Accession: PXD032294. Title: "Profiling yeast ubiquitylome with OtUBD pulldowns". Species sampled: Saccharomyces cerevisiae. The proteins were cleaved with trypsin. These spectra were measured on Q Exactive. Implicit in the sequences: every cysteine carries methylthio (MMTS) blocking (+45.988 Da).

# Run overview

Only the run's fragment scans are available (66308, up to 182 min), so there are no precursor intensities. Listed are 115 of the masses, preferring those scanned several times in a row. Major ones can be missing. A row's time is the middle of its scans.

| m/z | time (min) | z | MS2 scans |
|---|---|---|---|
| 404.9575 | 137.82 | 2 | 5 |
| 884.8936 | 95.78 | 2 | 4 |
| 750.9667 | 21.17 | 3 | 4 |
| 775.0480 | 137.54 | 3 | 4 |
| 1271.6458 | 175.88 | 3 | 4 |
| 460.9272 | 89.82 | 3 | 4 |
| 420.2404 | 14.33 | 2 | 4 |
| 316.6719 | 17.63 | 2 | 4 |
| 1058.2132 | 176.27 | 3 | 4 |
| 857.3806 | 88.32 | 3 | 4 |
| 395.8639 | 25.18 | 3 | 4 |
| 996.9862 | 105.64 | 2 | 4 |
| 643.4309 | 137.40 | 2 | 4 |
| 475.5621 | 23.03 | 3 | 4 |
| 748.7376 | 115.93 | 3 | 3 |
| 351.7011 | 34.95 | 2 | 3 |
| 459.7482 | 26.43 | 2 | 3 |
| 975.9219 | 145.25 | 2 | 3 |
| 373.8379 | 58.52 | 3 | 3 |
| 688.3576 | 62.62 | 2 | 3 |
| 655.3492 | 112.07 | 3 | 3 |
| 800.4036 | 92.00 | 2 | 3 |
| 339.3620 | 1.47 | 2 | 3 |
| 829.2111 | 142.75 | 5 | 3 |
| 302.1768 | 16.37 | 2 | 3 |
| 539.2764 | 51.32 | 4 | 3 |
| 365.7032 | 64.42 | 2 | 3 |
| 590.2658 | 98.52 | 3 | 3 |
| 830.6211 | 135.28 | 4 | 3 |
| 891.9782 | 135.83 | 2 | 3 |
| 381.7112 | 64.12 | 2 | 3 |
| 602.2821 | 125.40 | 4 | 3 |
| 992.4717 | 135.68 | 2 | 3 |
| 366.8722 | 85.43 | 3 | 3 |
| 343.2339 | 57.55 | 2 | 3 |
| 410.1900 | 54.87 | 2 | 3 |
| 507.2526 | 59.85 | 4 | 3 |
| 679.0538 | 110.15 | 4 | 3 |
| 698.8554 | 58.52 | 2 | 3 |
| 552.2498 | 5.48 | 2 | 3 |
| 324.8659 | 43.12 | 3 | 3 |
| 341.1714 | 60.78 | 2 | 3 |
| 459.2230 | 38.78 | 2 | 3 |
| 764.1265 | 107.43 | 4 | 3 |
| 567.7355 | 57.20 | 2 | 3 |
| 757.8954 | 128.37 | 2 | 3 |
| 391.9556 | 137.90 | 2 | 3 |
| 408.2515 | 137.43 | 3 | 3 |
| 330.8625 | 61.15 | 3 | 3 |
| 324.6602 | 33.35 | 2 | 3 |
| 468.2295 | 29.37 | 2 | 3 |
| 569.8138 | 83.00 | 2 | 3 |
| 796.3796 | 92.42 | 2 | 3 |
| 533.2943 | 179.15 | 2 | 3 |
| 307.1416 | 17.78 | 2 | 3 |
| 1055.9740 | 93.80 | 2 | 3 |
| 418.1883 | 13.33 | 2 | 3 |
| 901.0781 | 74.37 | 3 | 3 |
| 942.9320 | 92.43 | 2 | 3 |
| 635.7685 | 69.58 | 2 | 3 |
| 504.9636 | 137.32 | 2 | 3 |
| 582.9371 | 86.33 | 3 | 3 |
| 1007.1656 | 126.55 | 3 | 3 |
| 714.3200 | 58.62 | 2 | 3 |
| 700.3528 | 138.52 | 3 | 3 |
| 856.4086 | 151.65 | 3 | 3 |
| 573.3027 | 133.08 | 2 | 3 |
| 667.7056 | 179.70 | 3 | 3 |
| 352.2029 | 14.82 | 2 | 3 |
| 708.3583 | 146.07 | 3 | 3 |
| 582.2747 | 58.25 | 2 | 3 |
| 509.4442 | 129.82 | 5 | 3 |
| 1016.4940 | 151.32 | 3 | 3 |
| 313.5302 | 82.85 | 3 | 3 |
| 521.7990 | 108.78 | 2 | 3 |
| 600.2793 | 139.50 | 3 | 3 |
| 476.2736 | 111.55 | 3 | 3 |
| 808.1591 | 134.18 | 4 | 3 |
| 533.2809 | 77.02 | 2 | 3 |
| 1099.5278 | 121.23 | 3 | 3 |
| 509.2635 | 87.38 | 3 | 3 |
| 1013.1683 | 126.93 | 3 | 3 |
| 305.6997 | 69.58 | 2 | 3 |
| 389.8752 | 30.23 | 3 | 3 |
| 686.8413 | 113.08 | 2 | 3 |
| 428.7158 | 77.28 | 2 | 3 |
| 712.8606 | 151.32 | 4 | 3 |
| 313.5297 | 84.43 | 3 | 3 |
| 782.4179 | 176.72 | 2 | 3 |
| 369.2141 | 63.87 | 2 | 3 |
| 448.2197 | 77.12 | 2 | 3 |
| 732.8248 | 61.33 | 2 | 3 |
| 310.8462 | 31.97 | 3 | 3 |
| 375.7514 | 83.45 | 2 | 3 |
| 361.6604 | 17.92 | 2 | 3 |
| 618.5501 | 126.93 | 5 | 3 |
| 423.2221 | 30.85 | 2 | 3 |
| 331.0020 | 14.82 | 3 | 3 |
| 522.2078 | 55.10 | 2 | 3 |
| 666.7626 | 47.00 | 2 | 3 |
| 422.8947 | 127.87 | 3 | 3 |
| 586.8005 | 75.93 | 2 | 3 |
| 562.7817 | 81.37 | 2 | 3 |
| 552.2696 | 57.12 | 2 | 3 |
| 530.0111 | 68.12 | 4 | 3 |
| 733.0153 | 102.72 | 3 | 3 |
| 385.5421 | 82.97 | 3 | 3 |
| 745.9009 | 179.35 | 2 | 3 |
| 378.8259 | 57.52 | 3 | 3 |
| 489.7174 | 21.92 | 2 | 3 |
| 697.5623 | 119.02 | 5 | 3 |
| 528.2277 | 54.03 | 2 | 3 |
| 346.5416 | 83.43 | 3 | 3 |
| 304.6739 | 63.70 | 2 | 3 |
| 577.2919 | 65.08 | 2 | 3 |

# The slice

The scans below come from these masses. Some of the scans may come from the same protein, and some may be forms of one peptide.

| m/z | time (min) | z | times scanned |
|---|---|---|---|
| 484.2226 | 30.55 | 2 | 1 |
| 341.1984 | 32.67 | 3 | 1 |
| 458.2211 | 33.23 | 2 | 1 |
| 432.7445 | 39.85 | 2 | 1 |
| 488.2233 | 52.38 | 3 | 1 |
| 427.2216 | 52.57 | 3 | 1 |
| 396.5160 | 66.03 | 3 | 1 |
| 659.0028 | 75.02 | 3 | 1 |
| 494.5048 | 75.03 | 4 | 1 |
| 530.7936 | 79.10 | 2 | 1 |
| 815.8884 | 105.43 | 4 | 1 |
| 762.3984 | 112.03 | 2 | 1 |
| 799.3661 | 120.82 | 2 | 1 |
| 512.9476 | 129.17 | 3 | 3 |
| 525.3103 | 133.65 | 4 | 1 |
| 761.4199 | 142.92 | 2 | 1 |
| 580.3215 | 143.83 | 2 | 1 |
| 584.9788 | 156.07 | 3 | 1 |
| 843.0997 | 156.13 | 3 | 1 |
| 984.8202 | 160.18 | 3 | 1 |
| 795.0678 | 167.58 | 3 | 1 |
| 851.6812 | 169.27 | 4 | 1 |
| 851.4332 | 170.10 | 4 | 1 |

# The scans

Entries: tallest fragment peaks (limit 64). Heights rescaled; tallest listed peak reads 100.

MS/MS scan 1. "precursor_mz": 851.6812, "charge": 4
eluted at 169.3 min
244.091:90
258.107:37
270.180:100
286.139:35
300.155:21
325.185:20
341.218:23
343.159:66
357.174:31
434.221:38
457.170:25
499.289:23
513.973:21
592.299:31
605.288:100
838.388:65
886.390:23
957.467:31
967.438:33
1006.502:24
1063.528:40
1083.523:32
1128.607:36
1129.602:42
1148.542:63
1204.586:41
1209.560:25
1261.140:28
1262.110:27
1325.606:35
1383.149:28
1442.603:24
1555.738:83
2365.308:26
Matched peaks:
m/z 434.221: y4
m/z 838.388: y7
m/z 967.438: y8
m/z 1209.560: y10
m/z 605.288: y10++
m/z 1083.523: y18++
m/z 1204.586: y20++
m/z 1261.140: y21++
m/z 270.180: b3
m/z 341.218: b4
m/z 258.107: int(ADA)
m/z 286.139: int(VAD)
m/z 300.155: int(DAI)
m/z 343.159: int(GVAD)
m/z 357.174: int(INE)
Shortlist: {"IGVADAINELLEPIRQEFADNKEFQEASEK": "fairly confident"}
From: Tyrosine--tRNA ligase, cytoplasmic (TYS1, P36421) (or a close relative)

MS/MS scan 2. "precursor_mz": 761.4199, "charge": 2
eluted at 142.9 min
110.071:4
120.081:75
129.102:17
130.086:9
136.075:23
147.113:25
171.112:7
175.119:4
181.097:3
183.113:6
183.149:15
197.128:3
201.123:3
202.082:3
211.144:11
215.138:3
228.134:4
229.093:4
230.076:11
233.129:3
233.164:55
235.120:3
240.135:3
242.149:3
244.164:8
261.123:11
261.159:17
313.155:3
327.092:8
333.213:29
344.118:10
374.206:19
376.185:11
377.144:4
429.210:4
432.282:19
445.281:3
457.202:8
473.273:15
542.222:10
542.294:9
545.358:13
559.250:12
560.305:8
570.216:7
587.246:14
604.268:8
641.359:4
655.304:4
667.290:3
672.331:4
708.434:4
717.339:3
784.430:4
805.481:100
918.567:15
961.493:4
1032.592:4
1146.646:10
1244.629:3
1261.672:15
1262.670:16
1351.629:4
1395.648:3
Matched peaks:
m/z 147.113: y1
m/z 333.213: y3
m/z 432.282: y4
m/z 545.358: y5
m/z 708.434: y6
m/z 805.481: y7
m/z 918.567: y8
m/z 1032.592: y9
m/z 1146.646: y10
m/z 1261.672: y11
m/z 261.159: b2
m/z 376.185: b3
m/z 604.268: b5
m/z 129.102: y1-H2O
m/z 130.086: y1-NH3
m/z 587.246: b5-NH3
m/z 233.164: a2
m/z 183.149: int(LP-CO)
m/z 202.082: int(DN-CO)
m/z 211.144: int(LP)
m/z 228.134: int(NL)
m/z 229.093: int(NN)
m/z 230.076: int(DN)
m/z 233.129: int(PY-CO)
m/z 261.123: int(PY)
m/z 344.118: int(DNN)
m/z 374.206: int(LPY)
m/z 377.144: int(FDN)
m/z 457.202: int(DNNL)
m/z 473.273: int(PYLV)
m/z 560.305: int(PYLVS)
m/z 120.081: Imm-F
m/z 136.075: Imm-Y
m/z 1262.670: y11 M+1
Shortlist: {"LFDNNLPYLVSVK": "confident"}
From: DNA mismatch repair protein HSM3 (HSM3, P38348)

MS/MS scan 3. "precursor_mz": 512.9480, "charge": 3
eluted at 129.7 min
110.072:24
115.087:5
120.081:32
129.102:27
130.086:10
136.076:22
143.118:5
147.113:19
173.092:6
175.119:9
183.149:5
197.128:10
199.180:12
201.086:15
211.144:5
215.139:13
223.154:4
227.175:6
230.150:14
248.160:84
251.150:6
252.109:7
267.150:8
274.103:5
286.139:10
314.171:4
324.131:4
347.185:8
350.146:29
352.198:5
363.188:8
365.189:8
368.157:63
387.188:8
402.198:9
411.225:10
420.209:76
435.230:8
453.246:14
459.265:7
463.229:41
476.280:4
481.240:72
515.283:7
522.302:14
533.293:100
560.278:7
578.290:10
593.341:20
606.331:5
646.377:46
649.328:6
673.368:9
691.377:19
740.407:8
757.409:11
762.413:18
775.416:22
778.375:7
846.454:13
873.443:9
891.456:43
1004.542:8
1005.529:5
Matched peaks:
m/z 147.113: y1
m/z 248.160: y2
m/z 363.188: y3
m/z 420.209: y4
m/z 533.293: y5
m/z 267.150: y5++
m/z 646.377: y6
m/z 775.416: y7
m/z 846.454: y8
m/z 368.157: b3
m/z 481.240: b4
m/z 578.290: b5
m/z 691.377: b6
m/z 762.413: b7
m/z 891.456: b8
m/z 1004.542: b9
m/z 129.102: y1-H2O
m/z 130.086: y1-NH3
m/z 230.150: y2-H2O
m/z 173.092: y3-H2O++
m/z 402.198: y4-H2O
m/z 515.283: y5-H2O
m/z 757.409: y7-H2O
m/z 350.146: b3-H2O
m/z 463.229: b4-H2O
m/z 560.278: b5-H2O
m/z 673.368: b6-H2O
m/z 873.443: b8-H2O
m/z 453.246: a4
m/z 183.149: int(IP-CO)
m/z 199.180: int(IL-CO)
m/z 201.086: int(AE)
m/z 211.144: int(IP)
m/z 223.154: int(HI-CO)
m/z 227.175: int(IL)
m/z 251.150: int(HI)
m/z 274.103: int(GDT)
m/z 286.139: int(LGD)
m/z 314.171: int(LAE)
m/z 352.198: int(THI)
m/z 387.188: int(LGDT)
m/z 411.225: int(PLAE)
m/z 110.072: Imm-H
Shortlist: {"ETHIPLAEILGDTK": "confident"}
From: UBX domain-containing protein 2 (UBX2, Q04228)

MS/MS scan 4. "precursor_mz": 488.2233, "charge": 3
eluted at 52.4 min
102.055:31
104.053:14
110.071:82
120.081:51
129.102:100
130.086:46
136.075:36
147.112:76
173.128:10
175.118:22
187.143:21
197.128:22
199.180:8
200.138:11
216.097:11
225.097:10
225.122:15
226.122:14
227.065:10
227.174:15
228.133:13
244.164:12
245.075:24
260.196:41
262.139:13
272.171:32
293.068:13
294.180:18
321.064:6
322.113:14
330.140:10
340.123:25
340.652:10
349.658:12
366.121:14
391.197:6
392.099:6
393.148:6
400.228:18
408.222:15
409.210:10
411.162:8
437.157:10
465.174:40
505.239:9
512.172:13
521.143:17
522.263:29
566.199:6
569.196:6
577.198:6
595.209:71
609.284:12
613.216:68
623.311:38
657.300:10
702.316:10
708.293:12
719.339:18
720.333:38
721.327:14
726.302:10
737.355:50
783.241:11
Matched peaks:
m/z 147.112: y1
m/z 294.180: y2
m/z 408.222: y3
m/z 522.263: y4
m/z 623.311: y5
m/z 737.355: y6
m/z 340.123: b3
m/z 512.172: b5
m/z 613.216: b6
m/z 726.302: b7
m/z 129.102: y1-H2O
m/z 130.086: y1-NH3
m/z 391.197: y3-NH3
m/z 505.239: y4-NH3
m/z 719.339: y6-H2O
m/z 720.333: y6-NH3
m/z 322.113: b3-H2O
m/z 595.209: b6-H2O
m/z 708.293: b7-H2O
m/z 200.138: int(IN-CO)
m/z 216.097: int(NT)
m/z 225.097: int(SH)
m/z 228.133: int(IN)
m/z 330.140: int(NTN)
m/z 411.162: int(HN[Deamidated]GT)
m/z 110.071: Imm-H
m/z 120.081: Imm-F
Shortlist: {"DSHN[Deamidated]GTINTNNFK": "confident"}
From: Mevalonate kinase (ERG12, P07277)

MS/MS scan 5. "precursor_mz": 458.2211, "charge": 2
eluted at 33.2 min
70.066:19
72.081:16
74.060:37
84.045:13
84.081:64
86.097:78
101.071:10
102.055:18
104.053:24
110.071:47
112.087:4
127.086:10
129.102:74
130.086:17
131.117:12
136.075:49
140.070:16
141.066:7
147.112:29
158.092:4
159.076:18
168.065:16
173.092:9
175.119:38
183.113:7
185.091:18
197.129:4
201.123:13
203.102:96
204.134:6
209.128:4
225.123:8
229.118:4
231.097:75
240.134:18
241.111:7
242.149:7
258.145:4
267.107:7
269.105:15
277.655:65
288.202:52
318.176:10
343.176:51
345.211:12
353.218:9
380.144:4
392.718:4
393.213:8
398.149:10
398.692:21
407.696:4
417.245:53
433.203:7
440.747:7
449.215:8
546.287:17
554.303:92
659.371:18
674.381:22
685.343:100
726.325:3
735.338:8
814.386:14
Matched peaks:
m/z 175.119: y1
m/z 288.202: y2
m/z 417.245: y3
m/z 554.303: y4
m/z 277.655: y4++
m/z 685.343: y5
m/z 343.176: y5++
m/z 814.386: y6
m/z 407.696: y6++
m/z 231.097: b2
m/z 158.092: y1-NH3
m/z 398.692: y6-H2O++
m/z 74.060: a1
m/z 203.102: a2
m/z 449.215: prec-H2O++
m/z 241.111: int(MH-CO)
m/z 267.107: int(HE)
m/z 269.105: int(MH)
m/z 398.149: int(EMH)
m/z 84.045: Imm-E-H2O
m/z 86.097: Imm-L/I
m/z 102.055: Imm-E
m/z 104.053: Imm-M
m/z 110.071: Imm-H
m/z 112.087: Imm-R-NH3
Shortlist: {"TEMHELR": "confident"}
From: UBX domain-containing protein 2 (UBX2, Q04228)

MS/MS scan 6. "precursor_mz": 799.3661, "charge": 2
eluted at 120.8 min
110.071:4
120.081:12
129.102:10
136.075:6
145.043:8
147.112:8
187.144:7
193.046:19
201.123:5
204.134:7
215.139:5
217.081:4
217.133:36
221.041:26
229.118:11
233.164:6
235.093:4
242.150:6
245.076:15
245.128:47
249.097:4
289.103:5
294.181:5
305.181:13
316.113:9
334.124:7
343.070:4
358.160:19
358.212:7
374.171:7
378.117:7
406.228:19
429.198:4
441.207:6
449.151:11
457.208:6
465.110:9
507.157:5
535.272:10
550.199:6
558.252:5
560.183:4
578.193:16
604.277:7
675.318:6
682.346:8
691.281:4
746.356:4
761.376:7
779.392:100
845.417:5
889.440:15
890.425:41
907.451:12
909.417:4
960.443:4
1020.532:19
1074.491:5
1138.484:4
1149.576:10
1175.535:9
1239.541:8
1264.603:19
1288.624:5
Matched peaks:
m/z 147.112: y1
m/z 204.134: y2
m/z 305.181: y3
m/z 406.228: y4
m/z 535.272: y5
m/z 682.346: y6
m/z 779.392: y7
m/z 907.451: y8
m/z 1020.532: y9
m/z 1149.576: y10
m/z 1264.603: y11
m/z 221.041: b2
m/z 334.124: b3
m/z 449.151: b4
m/z 578.193: b5
m/z 691.281: b6
m/z 129.102: y1-H2O
m/z 761.376: y7-H2O
m/z 889.440: y8-H2O
m/z 890.425: y8-NH3
m/z 316.113: b3-H2O
m/z 560.183: b5-H2O
m/z 193.046: a2
m/z 550.199: a5
m/z 201.123: int(ID-CO)
m/z 217.081: int(DE-CO)
m/z 217.133: int(PF-CO)
m/z 229.118: int(ID)
m/z 242.150: int(IQ)
m/z 245.076: int(DE)
m/z 245.128: int(PF)
m/z 358.160: int(IDE)
m/z 374.171: int(PFE)
m/z 378.117: int(CID)
m/z 507.157: int(CIDE)
m/z 120.081: Imm-F
Shortlist: {"ACIDEIQPFETTGK": "confident"}
From: UBX domain-containing protein 2 (UBX2, Q04228)

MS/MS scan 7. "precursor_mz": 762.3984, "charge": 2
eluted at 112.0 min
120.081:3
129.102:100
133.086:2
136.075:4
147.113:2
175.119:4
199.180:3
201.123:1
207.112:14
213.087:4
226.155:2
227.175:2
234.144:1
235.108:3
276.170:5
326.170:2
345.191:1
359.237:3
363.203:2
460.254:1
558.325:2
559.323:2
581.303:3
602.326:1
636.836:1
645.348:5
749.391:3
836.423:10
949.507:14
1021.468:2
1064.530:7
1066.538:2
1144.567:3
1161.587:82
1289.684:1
Matched peaks:
m/z 175.119: y1
m/z 359.237: y3
m/z 602.326: y5
m/z 749.391: y6
m/z 836.423: y7
m/z 949.507: y8
m/z 1064.530: y9
m/z 1161.587: y10
m/z 581.303: y10++
m/z 1289.684: y11
m/z 645.348: y11++
m/z 235.108: b2
m/z 363.203: b3
m/z 460.254: b4
m/z 1144.567: y10-NH3
m/z 636.836: y11-NH3++
m/z 345.191: b3-H2O
m/z 207.112: a2
m/z 201.123: int(IS)
m/z 213.087: int(PD)
m/z 226.155: int(KP)
m/z 276.170: int(FK)
m/z 326.170: int(PDI)
m/z 120.081: Imm-F
Shortlist: {"SFKPDISFNEALR": "confident"}
From: UBX domain-containing protein 2 (UBX2, Q04228)

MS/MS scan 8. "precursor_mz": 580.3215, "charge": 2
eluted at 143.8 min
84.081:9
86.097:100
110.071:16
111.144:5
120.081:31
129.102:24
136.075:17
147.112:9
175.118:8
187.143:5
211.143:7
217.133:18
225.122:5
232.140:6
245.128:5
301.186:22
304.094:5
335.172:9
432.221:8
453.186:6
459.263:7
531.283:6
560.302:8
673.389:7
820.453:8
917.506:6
Matched peaks:
m/z 147.112: y1
m/z 301.186: y3
m/z 560.302: y6
m/z 673.389: y7
m/z 820.453: y8
m/z 917.506: y9
m/z 129.102: y1-H2O
m/z 225.122: b2-H2O
m/z 211.143: int(LP)
m/z 217.133: int(PF-CO)
m/z 245.128: int(PF)
m/z 84.081: Imm-K-NH3
m/z 86.097: Imm-L/I
m/z 120.081: Imm-F
Shortlist: {"[Acetyl]-SLPFLTSAPGK": "confident"}
From: Mevalonate kinase (ERG12, P07277)

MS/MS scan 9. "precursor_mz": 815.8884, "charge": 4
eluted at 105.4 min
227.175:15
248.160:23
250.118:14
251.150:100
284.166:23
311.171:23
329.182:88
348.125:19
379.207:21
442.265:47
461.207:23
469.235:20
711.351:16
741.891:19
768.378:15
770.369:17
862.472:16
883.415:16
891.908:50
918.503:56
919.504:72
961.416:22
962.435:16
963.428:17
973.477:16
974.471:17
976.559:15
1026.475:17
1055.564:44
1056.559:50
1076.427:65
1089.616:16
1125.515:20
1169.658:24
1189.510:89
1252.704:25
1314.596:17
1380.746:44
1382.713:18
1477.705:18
Matched peaks:
m/z 284.166: y2
m/z 770.369: y6
m/z 1026.475: y9
m/z 1314.596: y12
m/z 891.908: y17++
m/z 973.477: b8
m/z 1477.705: b12
m/z 883.415: y17-NH3++
Shortlist: {"VNDLRDM[Oxidation]ILNYNPSQGVSNSGAQDEEIHK via the M+1 peak": "tentative"}
From: Ubiquitin carboxyl-terminal hydrolase 6 (UBP6, P43593), if the peptide is right

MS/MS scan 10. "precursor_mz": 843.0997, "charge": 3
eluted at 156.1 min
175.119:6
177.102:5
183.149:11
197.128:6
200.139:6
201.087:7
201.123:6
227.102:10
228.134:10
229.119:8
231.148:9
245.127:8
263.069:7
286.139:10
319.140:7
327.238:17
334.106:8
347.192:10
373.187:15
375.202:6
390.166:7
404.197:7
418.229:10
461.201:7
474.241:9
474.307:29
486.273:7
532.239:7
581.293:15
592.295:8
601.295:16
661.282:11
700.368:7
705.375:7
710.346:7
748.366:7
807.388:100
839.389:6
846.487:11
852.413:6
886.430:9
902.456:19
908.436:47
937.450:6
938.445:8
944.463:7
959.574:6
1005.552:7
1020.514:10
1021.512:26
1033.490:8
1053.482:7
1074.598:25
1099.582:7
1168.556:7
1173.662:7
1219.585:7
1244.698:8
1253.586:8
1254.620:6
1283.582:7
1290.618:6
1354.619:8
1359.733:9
Matched peaks:
m/z 347.192: y3
m/z 418.229: y4
m/z 581.293: y5
m/z 807.388: y7
m/z 404.197: y7++
m/z 908.436: y8
m/z 1021.512: y9
m/z 1168.556: y10
m/z 1283.582: y11
m/z 1354.619: y12
m/z 327.238: b3
m/z 474.307: b4
m/z 846.487: b7
m/z 959.574: b8
m/z 1074.598: b9
m/z 1173.662: b10
m/z 1244.698: b11
m/z 1359.733: b12
m/z 1219.585: y11-CH4SO
m/z 1290.618: y12-CH4SO
m/z 201.087: int(AE)
m/z 201.123: int(LD-CO)
m/z 227.102: int(PE)
m/z 229.119: int(LD)
m/z 245.127: int(FP)
m/z 263.069: int(DM[Oxidation])
m/z 286.139: int(DVA)
m/z 334.106: int(ADM[Oxidation])
m/z 373.187: int(PFQ)
m/z 390.166: int(PEY)
m/z 461.201: int(PEYA)
m/z 486.273: int(PFQL)
m/z 532.239: int(PEYAA)
m/z 601.295: int(PFQLD)
m/z 661.282: int(PEYAAE)
m/z 700.368: int(PFQLDV)
Shortlist: {"KVVFPFQLDVADM[Oxidation]LTPEYAAEK": "confident"}
From: Ubiquitin carboxyl-terminal hydrolase 6 (UBP6, P43593)

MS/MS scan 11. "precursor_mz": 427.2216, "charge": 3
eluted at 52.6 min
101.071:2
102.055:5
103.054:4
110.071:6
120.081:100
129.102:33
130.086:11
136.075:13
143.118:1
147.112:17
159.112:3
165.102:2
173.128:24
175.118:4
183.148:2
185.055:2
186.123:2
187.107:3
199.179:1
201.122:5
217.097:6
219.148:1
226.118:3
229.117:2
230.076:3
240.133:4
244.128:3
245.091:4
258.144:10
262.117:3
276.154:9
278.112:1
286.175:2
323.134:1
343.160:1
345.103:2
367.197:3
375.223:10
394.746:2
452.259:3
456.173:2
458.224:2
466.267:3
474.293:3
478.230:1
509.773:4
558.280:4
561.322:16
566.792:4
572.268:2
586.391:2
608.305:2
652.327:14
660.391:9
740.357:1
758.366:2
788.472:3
Matched peaks:
m/z 147.112: y1
m/z 276.154: y2
m/z 375.223: y3
m/z 474.293: y4
m/z 561.322: y5
m/z 660.391: y6
m/z 394.746: y7++
m/z 452.259: y8++
m/z 509.773: y9++
m/z 566.792: y10++
m/z 262.117: b2
m/z 129.102: y1-H2O
m/z 130.086: y1-NH3
m/z 258.144: y2-H2O
m/z 245.091: b2-NH3
m/z 159.112: int(VS-CO)
m/z 187.107: int(VS)
m/z 201.122: int(VE-CO)
m/z 229.117: int(VE)
m/z 230.076: int(ND)
m/z 244.128: int(DK)
m/z 286.175: int(VSV)
m/z 345.103: int(NDD)
m/z 458.224: int(DDKV)
m/z 102.055: Imm-E
m/z 120.081: Imm-F
Shortlist: {"FNDDKVSVVEK": "confident"}
From: Ubiquitin carboxyl-terminal hydrolase 6 (UBP6, P43593)

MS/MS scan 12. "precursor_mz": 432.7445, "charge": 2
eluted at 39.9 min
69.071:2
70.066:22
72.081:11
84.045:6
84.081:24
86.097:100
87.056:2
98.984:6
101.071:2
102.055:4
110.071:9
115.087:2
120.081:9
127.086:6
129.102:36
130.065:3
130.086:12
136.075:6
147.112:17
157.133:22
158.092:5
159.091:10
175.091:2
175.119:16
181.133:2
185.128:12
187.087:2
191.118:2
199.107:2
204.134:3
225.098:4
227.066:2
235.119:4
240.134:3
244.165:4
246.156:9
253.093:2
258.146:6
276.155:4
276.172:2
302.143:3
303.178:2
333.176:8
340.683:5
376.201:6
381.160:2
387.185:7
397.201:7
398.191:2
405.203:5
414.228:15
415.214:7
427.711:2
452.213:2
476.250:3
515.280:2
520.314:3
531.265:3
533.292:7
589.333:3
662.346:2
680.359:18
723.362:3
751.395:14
Matched peaks:
m/z 147.112: y1
m/z 276.155: y2
m/z 533.292: y4
m/z 680.359: y5
m/z 340.683: y5++
m/z 751.395: y6
m/z 376.201: y6++
m/z 185.128: b2
m/z 589.333: b5
m/z 129.102: y1-H2O
m/z 130.086: y1-NH3
m/z 258.146: y2-H2O
m/z 387.185: y3-H2O
m/z 515.280: y4-H2O
m/z 662.346: y5-H2O
m/z 157.133: a2
m/z 276.172: int(FK)
m/z 476.250: int(AFKE)
m/z 84.045: Imm-E-H2O
m/z 84.081: Imm-K-NH3
m/z 86.097: Imm-L/I
m/z 102.055: Imm-E
m/z 120.081: Imm-F
Shortlist: {"LAFKEEK": "confident"}
From: Tyrosine--tRNA ligase, cytoplasmic (TYS1, P36421)

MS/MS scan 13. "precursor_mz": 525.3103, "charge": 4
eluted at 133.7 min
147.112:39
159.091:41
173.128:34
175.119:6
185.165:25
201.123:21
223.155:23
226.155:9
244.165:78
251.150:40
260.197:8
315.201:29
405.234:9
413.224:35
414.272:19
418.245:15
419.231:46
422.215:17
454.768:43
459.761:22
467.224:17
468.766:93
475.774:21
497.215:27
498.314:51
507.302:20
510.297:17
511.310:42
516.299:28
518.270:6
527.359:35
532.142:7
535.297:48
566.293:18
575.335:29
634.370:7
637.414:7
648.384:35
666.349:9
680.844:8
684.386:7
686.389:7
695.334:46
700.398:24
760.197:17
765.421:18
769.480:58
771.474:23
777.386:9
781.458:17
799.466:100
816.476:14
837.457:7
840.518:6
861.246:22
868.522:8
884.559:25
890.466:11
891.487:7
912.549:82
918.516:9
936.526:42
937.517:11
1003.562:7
Matched peaks:
m/z 147.112: y1
m/z 260.197: y2
m/z 769.480: y7
m/z 575.335: y11++
m/z 422.215: b4
m/z 535.297: b5
m/z 648.384: b6
m/z 518.270: b5-NH3
m/z 816.476: b8-H2O
m/z 507.302: a5
Shortlist: {"INHGLLVSIGVSHPGLELIK via the M+2 peak": "fairly confident"}
From: Mevalonate kinase (ERG12, P07277)

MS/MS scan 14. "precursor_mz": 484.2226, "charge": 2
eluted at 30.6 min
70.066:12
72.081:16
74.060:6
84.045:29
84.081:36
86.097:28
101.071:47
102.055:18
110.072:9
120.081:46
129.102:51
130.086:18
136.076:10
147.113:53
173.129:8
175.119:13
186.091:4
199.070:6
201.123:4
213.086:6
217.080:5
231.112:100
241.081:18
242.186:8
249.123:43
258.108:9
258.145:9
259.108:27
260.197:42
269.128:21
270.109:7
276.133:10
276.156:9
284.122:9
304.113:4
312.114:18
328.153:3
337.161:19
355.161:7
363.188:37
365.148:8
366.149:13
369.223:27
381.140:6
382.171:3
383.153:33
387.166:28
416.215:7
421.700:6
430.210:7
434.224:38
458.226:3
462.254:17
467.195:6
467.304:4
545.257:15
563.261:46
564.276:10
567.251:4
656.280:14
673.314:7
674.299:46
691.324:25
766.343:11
Matched peaks:
m/z 147.113: y1
m/z 276.156: y2
m/z 363.188: y3
m/z 434.224: y4
m/z 563.261: y5
m/z 691.324: y6
m/z 129.102: y1-H2O
m/z 130.086: y1-NH3
m/z 258.145: y2-H2O
m/z 416.215: y4-H2O
m/z 545.257: y5-H2O
m/z 673.314: y6-H2O
m/z 674.299: y6-NH3
m/z 337.161: y6-H2O++
m/z 259.108: b2-H2O
m/z 387.166: b3-H2O
m/z 102.055: a1
m/z 249.123: a2
m/z 199.070: int(SE-H2O)
m/z 217.080: int(SE)
m/z 258.108: int(QE)
m/z 276.133: int(FQ)
m/z 84.045: Imm-E-H2O
m/z 84.081: Imm-K-NH3
m/z 101.071: Imm-Q
m/z 120.081: Imm-F
Shortlist: {"EFQEASEK": "confident"}
From: Tyrosine--tRNA ligase, cytoplasmic (TYS1, P36421)

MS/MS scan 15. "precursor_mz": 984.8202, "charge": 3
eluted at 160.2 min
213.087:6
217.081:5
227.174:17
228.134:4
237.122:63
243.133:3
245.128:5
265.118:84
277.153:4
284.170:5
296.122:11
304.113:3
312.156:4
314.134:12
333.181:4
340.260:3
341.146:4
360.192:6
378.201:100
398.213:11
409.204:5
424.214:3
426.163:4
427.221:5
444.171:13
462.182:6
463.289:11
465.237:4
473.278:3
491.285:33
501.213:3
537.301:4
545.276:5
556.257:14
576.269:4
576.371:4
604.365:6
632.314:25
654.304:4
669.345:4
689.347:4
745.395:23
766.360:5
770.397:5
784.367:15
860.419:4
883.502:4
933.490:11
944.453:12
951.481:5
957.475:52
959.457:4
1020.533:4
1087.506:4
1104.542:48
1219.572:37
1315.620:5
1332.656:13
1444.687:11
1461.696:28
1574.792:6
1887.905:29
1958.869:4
Matched peaks:
m/z 284.170: y2
m/z 398.213: y3
m/z 545.276: y4
m/z 632.314: y5
m/z 745.395: y6
m/z 860.419: y7
m/z 957.475: y8
m/z 1104.542: y9
m/z 1219.572: y10
m/z 1332.656: y11
m/z 1461.696: y12
m/z 1574.792: y13
m/z 1887.905: y16
m/z 944.453: y16++
m/z 265.118: b2
m/z 378.201: b3
m/z 491.285: b4
m/z 604.365: b5
m/z 1087.506: y9-NH3
m/z 1315.620: y11-NH3
m/z 360.192: b3-H2O
m/z 473.278: b4-H2O
m/z 237.122: a2
m/z 463.289: a4
m/z 576.371: a5
m/z 213.087: int(PD)
m/z 217.081: int(SE)
m/z 227.174: int(LL)
m/z 243.133: int(IE)
m/z 245.128: int(FP)
m/z 277.153: int(YL)
m/z 296.122: int(PDT-H2O)
m/z 304.113: int(SES)
m/z 314.134: int(PDT)
m/z 340.260: int(LLI)
m/z 556.257: int(PDTIE)
m/z 669.345: int(PDTIEL)
Shortlist: {"TYLLISESSAPDTIELDFPDISFNHK": "confident"}
From: Mevalonate kinase (ERG12, P07277)

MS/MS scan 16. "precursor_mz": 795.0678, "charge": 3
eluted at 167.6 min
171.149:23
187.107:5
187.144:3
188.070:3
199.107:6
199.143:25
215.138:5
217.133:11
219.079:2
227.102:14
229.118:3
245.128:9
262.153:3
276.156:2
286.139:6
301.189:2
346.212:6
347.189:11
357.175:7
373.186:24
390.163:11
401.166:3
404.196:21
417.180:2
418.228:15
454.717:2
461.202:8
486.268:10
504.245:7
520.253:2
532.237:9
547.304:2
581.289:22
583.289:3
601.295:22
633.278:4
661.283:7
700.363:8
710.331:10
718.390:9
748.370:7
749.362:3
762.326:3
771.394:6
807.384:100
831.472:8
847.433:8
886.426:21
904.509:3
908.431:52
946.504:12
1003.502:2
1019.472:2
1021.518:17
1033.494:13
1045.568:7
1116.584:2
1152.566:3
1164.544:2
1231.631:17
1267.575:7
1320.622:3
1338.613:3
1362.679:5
Against scan 10, the neutral mass is about 144.10 Da lighter. The peaks in common include that scan's y3, y4, y5, y7, y7++, y8 and y9.
Matched peaks:
m/z 276.156: y2
m/z 347.189: y3
m/z 418.228: y4
m/z 581.289: y5
m/z 710.331: y6
m/z 807.384: y7
m/z 404.196: y7++
m/z 908.431: y8
m/z 454.717: y8++
m/z 1021.518: y9
m/z 1152.566: y10
m/z 1267.575: y11
m/z 1338.613: y12
m/z 199.143: b2
m/z 346.212: b3
m/z 718.390: b6
m/z 831.472: b7
m/z 946.504: b8
m/z 1045.568: b9
m/z 1231.631: b11
m/z 1362.679: b12
m/z 1003.502: y9-H2O
m/z 1320.622: y12-H2O
m/z 171.149: a2
m/z 187.144: int(LT-CO)
m/z 199.107: int(TP)
m/z 215.138: int(LT)
m/z 217.133: int(FP-CO)
m/z 227.102: int(PE)
m/z 229.118: int(LD)
m/z 245.128: int(FP)
m/z 286.139: int(DVA)
m/z 357.175: int(QLD)
m/z 373.186: int(PFQ)
m/z 390.163: int(PEY)
m/z 401.166: int(DVAD)
m/z 417.180: int(VADM)
m/z 461.202: int(DMLT)
m/z 486.268: int(PFQL)
m/z 504.245: int(FQLD)
m/z 520.253: int(FPFQ)
m/z 532.237: int(PEYAA)
m/z 601.295: int(PFQLD)
m/z 661.283: int(PEYAAE)
m/z 700.363: int(PFQLDV)
Shortlist: {"VVFPFQLDVADMLTPEYAAEK": "confident"}
From: Ubiquitin carboxyl-terminal hydrolase 6 (UBP6, P43593)

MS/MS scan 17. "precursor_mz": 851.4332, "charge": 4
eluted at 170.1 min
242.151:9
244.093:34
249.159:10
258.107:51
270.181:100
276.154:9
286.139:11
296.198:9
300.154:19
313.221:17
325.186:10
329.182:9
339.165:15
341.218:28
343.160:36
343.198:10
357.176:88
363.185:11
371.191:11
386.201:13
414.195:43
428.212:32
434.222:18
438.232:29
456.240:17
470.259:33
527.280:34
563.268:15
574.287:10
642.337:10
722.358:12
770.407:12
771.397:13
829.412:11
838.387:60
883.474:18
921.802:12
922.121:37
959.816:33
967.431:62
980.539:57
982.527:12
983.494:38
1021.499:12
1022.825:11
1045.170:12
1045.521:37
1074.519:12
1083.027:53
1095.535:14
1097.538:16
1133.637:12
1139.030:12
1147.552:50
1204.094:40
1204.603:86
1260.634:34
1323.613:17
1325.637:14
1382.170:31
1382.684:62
Compared with scan 14, the neutral mass is about 2435.27 Da heavier. The peaks in common include that scan's y2, y3, y4 and y5.
Matched peaks:
m/z 276.154: y2
m/z 363.185: y3
m/z 434.222: y4
m/z 563.268: y5
m/z 838.387: y7
m/z 967.431: y8
m/z 1095.535: y9
m/z 1323.613: y11
m/z 1083.027: y18++
m/z 722.358: y18+++
m/z 1147.552: y19++
m/z 1204.094: y20++
m/z 1260.634: y21++
m/z 1382.170: y23++
m/z 921.802: y23+++
m/z 1021.499: y26+++
m/z 1045.170: y27+++
m/z 270.181: b3
m/z 341.218: b4
m/z 456.240: b5
m/z 527.280: b6
m/z 1074.519: y18-NH3++
m/z 1139.030: y19-NH3++
m/z 438.232: b5-H2O
m/z 313.221: a4
m/z 244.093: int(NE)
m/z 258.107: int(QE)
m/z 286.139: int(VAD)
m/z 300.154: int(DAI)
m/z 339.165: int(INE-H2O)
m/z 343.160: int(GVAD)
m/z 357.176: int(INE)
m/z 371.191: int(ADAI)
m/z 414.195: int(DAIN)
m/z 428.212: int(AINE)
m/z 470.259: int(INEL)
m/z 1204.603: y20++ M+1
Shortlist: {"IGVADAINELLEPIRQEFANNKEFQEASEK": "confident"}
From: Tyrosine--tRNA ligase, cytoplasmic (TYS1, P36421)

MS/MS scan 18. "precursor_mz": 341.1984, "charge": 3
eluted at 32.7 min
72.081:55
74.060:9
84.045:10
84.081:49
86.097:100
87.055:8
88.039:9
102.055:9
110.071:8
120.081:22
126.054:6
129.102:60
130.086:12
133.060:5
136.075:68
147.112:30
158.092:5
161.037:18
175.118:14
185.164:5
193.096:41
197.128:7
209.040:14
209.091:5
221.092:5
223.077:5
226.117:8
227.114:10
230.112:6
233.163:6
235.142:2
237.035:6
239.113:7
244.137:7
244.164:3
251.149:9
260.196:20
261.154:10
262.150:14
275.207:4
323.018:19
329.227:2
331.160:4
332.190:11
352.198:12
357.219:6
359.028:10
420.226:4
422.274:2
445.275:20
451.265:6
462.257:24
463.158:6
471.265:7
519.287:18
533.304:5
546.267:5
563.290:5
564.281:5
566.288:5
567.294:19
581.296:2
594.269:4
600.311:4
Matched peaks:
m/z 147.112: y1
m/z 74.060: y1++
m/z 275.207: y2
m/z 422.274: y3
m/z 244.137: b2
m/z 357.219: b3
m/z 471.265: b4
m/z 600.311: b5
m/z 129.102: y1-H2O
m/z 130.086: y1-NH3
m/z 533.304: y4-H2O
m/z 227.114: b2-NH3
m/z 329.227: a3
m/z 84.045: Imm-E-H2O
m/z 84.081: Imm-K-NH3
m/z 86.097: Imm-L/I
m/z 87.055: Imm-N
m/z 102.055: Imm-E
m/z 120.081: Imm-F
Shortlist: {"SRLNEFKK": "confident"}
From: Serine hydroxymethyltransferase, mitochondrial (SHM1, P37292)

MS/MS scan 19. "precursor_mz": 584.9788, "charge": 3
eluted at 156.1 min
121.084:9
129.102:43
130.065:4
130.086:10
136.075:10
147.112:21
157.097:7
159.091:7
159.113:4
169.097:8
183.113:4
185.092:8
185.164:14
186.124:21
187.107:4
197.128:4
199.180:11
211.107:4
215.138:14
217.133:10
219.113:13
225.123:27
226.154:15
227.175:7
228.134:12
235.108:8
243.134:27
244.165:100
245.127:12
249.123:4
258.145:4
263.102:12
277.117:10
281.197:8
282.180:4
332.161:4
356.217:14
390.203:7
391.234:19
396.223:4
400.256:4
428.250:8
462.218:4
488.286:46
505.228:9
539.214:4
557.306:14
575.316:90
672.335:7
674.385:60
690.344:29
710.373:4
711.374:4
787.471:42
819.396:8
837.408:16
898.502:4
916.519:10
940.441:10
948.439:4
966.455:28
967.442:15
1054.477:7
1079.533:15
Matched peaks:
m/z 147.112: y1
m/z 244.165: y2
m/z 391.234: y3
m/z 488.286: y4
m/z 674.385: y6
m/z 787.471: y7
m/z 916.519: y8
m/z 186.124: b2
m/z 428.250: b4
m/z 575.316: b5
m/z 690.344: b6
m/z 837.408: b7
m/z 966.455: b8
m/z 1079.533: b9
m/z 129.102: y1-H2O
m/z 130.086: y1-NH3
m/z 226.154: y2-H2O
m/z 898.502: y8-H2O
m/z 169.097: b2-NH3
m/z 281.197: b3-H2O
m/z 282.180: b3-NH3
m/z 557.306: b5-H2O
m/z 672.335: b6-H2O
m/z 819.396: b7-H2O
m/z 948.439: b8-H2O
m/z 400.256: a4
m/z 157.097: int(SP-CO)
m/z 159.113: int(VS-CO)
m/z 185.092: int(SP)
m/z 187.107: int(VS)
m/z 215.138: int(LE-CO)
m/z 217.133: int(PF-CO)
m/z 225.123: int(LE-H2O)
m/z 235.108: int(FD-CO)
m/z 243.134: int(LE)
m/z 245.127: int(PF)
m/z 249.123: int(EF-CO)
m/z 263.102: int(FD)
m/z 277.117: int(EF)
m/z 332.161: int(SPF)
m/z 390.203: int(LEF)
m/z 505.228: int(LEFD)
m/z 539.214: int(EFDF)
Shortlist: {"GKLEFDFELVSPFPK": "confident"}
From: UBX domain-containing protein 2 (UBX2, Q04228)

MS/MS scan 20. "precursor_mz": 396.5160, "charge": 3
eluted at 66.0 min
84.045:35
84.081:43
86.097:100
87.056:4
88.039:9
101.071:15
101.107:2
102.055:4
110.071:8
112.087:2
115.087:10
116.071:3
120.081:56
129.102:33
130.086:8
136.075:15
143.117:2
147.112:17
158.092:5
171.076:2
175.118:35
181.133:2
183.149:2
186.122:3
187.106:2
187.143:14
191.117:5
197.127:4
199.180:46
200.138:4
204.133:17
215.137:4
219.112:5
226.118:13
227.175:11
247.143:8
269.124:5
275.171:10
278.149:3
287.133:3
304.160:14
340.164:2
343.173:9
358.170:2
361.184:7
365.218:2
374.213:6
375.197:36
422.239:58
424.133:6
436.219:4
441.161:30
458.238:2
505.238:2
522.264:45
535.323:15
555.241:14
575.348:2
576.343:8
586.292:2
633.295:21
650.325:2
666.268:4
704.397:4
Matched peaks:
m/z 175.118: y1
m/z 304.160: y2
m/z 375.197: y3
m/z 522.264: y4
m/z 650.325: y5
m/z 441.161: b3
m/z 666.268: b5
m/z 158.092: y1-NH3
m/z 287.133: y2-NH3
m/z 358.170: y3-NH3
m/z 505.238: y4-NH3
m/z 633.295: y5-NH3
m/z 424.133: b3-NH3
m/z 101.107: a1
m/z 84.045: Imm-E-H2O
m/z 84.081: Imm-K-NH3
m/z 101.071: Imm-Q
m/z 102.055: Imm-E
m/z 112.087: Imm-R-NH3
m/z 120.081: Imm-F
m/z 136.075: Imm-Y
Shortlist: {"KCYPQFAER": "confident"}
From: Ubiquitin carboxyl-terminal hydrolase 6 (UBP6, P43593)

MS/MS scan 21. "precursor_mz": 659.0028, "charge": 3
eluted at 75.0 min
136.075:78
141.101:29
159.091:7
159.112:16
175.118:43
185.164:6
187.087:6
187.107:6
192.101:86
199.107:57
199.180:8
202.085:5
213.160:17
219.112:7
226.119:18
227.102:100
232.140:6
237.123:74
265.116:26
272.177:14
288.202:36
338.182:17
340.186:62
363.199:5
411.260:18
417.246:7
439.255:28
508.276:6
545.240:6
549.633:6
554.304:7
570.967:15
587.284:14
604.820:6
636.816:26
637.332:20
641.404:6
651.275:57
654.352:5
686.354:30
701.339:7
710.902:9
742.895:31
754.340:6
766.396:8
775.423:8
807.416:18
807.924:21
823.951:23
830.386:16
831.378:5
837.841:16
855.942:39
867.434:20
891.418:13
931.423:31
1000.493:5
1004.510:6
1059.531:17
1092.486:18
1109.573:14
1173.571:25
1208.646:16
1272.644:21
Relative to scan 5, the neutral mass is about 1059.56 Da heavier. Recurring here: that scan's y1, y2, y3 and y4. Shifted by that mass, divided by the ion's charge: scan 5's y4++ to 807.416 (y13++ here).
Matched peaks:
m/z 175.118: y1
m/z 288.202: y2
m/z 417.246: y3
m/z 554.304: y4
m/z 701.339: y5
m/z 830.386: y6
m/z 931.423: y7
m/z 1059.531: y8
m/z 1173.571: y9
m/z 587.284: y9++
m/z 1272.644: y10
m/z 636.816: y10++
m/z 686.354: y11++
m/z 742.895: y12++
m/z 807.416: y13++
m/z 855.942: y14++
m/z 570.967: y14+++
m/z 265.116: b2
m/z 867.434: y7-CH4SO
m/z 1109.573: y9-CH4SO
m/z 604.820: y10-CH4SO++
m/z 654.352: y11-CH4SO++
m/z 775.423: y13-CH4SO++
m/z 237.123: a2
m/z 340.186: int(PEL)
m/z 439.255: int(PELV)
m/z 136.075: Imm-Y
m/z 807.924: y13++ M+1
Shortlist: {"YTPELVVNKTEM[Oxidation]HELR": "confident"}
From: UBX domain-containing protein 2 (UBX2, Q04228)

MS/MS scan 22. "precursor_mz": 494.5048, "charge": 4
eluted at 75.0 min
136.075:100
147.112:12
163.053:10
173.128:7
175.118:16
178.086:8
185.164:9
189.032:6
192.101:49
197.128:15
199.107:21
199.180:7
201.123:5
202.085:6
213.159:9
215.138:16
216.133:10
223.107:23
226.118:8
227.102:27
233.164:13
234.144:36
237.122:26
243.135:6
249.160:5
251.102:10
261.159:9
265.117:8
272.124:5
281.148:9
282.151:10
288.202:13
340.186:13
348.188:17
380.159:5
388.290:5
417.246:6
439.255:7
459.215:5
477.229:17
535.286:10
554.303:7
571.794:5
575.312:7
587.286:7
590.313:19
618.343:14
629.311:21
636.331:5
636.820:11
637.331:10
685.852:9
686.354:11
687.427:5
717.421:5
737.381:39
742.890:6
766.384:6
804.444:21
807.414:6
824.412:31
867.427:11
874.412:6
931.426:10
The same neutral mass as scan 21, in a different charge state and at about the same time. Recurring here: scan 21's y3, y4, y7, y9++, y10++, y11++, y12++ and y13++.
Matched peaks:
m/z 175.118: y1
m/z 288.202: y2
m/z 417.246: y3
m/z 554.303: y4
m/z 931.426: y7
m/z 587.286: y9++
m/z 636.820: y10++
m/z 686.354: y11++
m/z 742.890: y12++
m/z 807.414: y13++
m/z 265.117: b2
m/z 766.384: y6-CH4SO
m/z 867.427: y7-CH4SO
m/z 237.122: a2
m/z 340.186: int(PEL)
m/z 439.255: int(PELV)
m/z 136.075: Imm-Y
Shortlist: {"YTPELVVNKTEM[Oxidation]HELR": "confident"}
From: UBX domain-containing protein 2 (UBX2, Q04228)

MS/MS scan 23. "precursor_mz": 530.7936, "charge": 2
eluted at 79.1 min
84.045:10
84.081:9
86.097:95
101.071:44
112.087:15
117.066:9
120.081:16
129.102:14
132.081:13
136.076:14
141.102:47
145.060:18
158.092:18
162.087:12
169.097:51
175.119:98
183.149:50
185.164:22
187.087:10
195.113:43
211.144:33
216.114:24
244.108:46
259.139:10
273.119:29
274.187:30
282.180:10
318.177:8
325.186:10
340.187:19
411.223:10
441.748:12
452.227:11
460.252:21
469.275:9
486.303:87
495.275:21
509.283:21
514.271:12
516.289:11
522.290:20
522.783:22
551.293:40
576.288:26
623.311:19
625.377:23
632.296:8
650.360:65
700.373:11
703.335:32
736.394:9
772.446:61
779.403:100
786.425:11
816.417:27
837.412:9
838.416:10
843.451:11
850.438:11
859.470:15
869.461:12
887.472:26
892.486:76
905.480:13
Matched peaks:
m/z 175.119: y1
m/z 452.227: y3
m/z 551.293: y4
m/z 650.360: y5
m/z 779.403: y6
m/z 892.486: y7
m/z 495.275: y8++
m/z 169.097: b2
m/z 282.180: b3
m/z 411.223: b4
m/z 158.092: y1-NH3
m/z 141.102: a2
m/z 340.187: int(PLE)
m/z 84.045: Imm-E-H2O
m/z 86.097: Imm-L/I
m/z 112.087: Imm-R-NH3
m/z 136.076: Imm-Y
Shortlist: {"APLEVVNYR": "confident"}
From: Tyrosine--tRNA ligase, cytoplasmic (TYS1, P36421)

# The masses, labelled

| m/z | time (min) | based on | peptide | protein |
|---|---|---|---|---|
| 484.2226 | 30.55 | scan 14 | EFQEASEK | TYS1 |
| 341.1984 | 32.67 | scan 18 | SRLNEFKK | SHM1 |
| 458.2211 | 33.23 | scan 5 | TEMHELR | UBX2 |
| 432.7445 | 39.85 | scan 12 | LAFKEEK | TYS1 |
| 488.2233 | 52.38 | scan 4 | DSHN[Deamidated]GTINTNNFK | ERG12 |
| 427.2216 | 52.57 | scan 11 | FNDDKVSVVEK | UBP6 |
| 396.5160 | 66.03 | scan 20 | KCYPQFAER | UBP6 |
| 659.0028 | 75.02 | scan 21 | YTPELVVNKTEM[Oxidation]HELR | UBX2 |
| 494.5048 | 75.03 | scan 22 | YTPELVVNKTEM[Oxidation]HELR | UBX2 |
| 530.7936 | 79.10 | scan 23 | APLEVVNYR | TYS1 |
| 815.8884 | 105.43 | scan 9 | VNDLRDM[Oxidation]ILNYNPSQGVSNSGAQDEEIHK via the M+1 peak (uncertain) | UBP6, if the peptide is right |
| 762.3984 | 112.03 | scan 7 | SFKPDISFNEALR | UBX2 |
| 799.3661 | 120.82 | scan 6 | ACIDEIQPFETTGK | UBX2 |
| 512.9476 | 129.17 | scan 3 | ETHIPLAEILGDTK | UBX2 |
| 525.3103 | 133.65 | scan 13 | INHGLLVSIGVSHPGLELIK via the M+2 peak | ERG12 |
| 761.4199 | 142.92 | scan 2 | LFDNNLPYLVSVK | HSM3 |
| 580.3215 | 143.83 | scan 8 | [Acetyl]-SLPFLTSAPGK | ERG12 |
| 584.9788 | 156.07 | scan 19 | GKLEFDFELVSPFPK | UBX2 |
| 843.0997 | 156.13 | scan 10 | KVVFPFQLDVADM[Oxidation]LTPEYAAEK | UBP6 |
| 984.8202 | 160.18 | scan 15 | TYLLISESSAPDTIELDFPDISFNHK | ERG12 |
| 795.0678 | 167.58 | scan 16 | VVFPFQLDVADMLTPEYAAEK | UBP6 |
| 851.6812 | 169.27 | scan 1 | IGVADAINELLEPIRQEFADNKEFQEASEK | TYS1 (or a close relative) |
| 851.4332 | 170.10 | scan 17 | IGVADAINELLEPIRQEFANNKEFQEASEK | TYS1 |

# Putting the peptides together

- Scans 1, 12, 14, 17 and 23: 5 peptides of Tyrosine--tRNA ligase, cytoplasmic (TYS1, P36421). These scans cover residues 89-97, 310-316 and 324-353 of its 394 residues. 1 of the peptides could also come from a close relative.
- Scans 3, 5, 6, 7, 19, 21 and 22: 6 peptides of UBX domain-containing protein 2 (UBX2, Q04228). These scans cover residues 190-203, 213-225, 351-366, 417-430 and 529-543 of its 584 residues.
- Scans 4, 8, 13 and 15: 4 peptides of Mevalonate kinase (ERG12, P07277). These scans cover residues 2-12, 37-62, 217-229 and 317-336 of its 443 residues.
- Scans 10, 11, 16 and 20: 4 peptides of Ubiquitin carboxyl-terminal hydrolase 6 (UBP6, P43593). These scans cover residues 190-198, 332-353 and 464-474 of its 499 residues. Scan 9 may belong here too.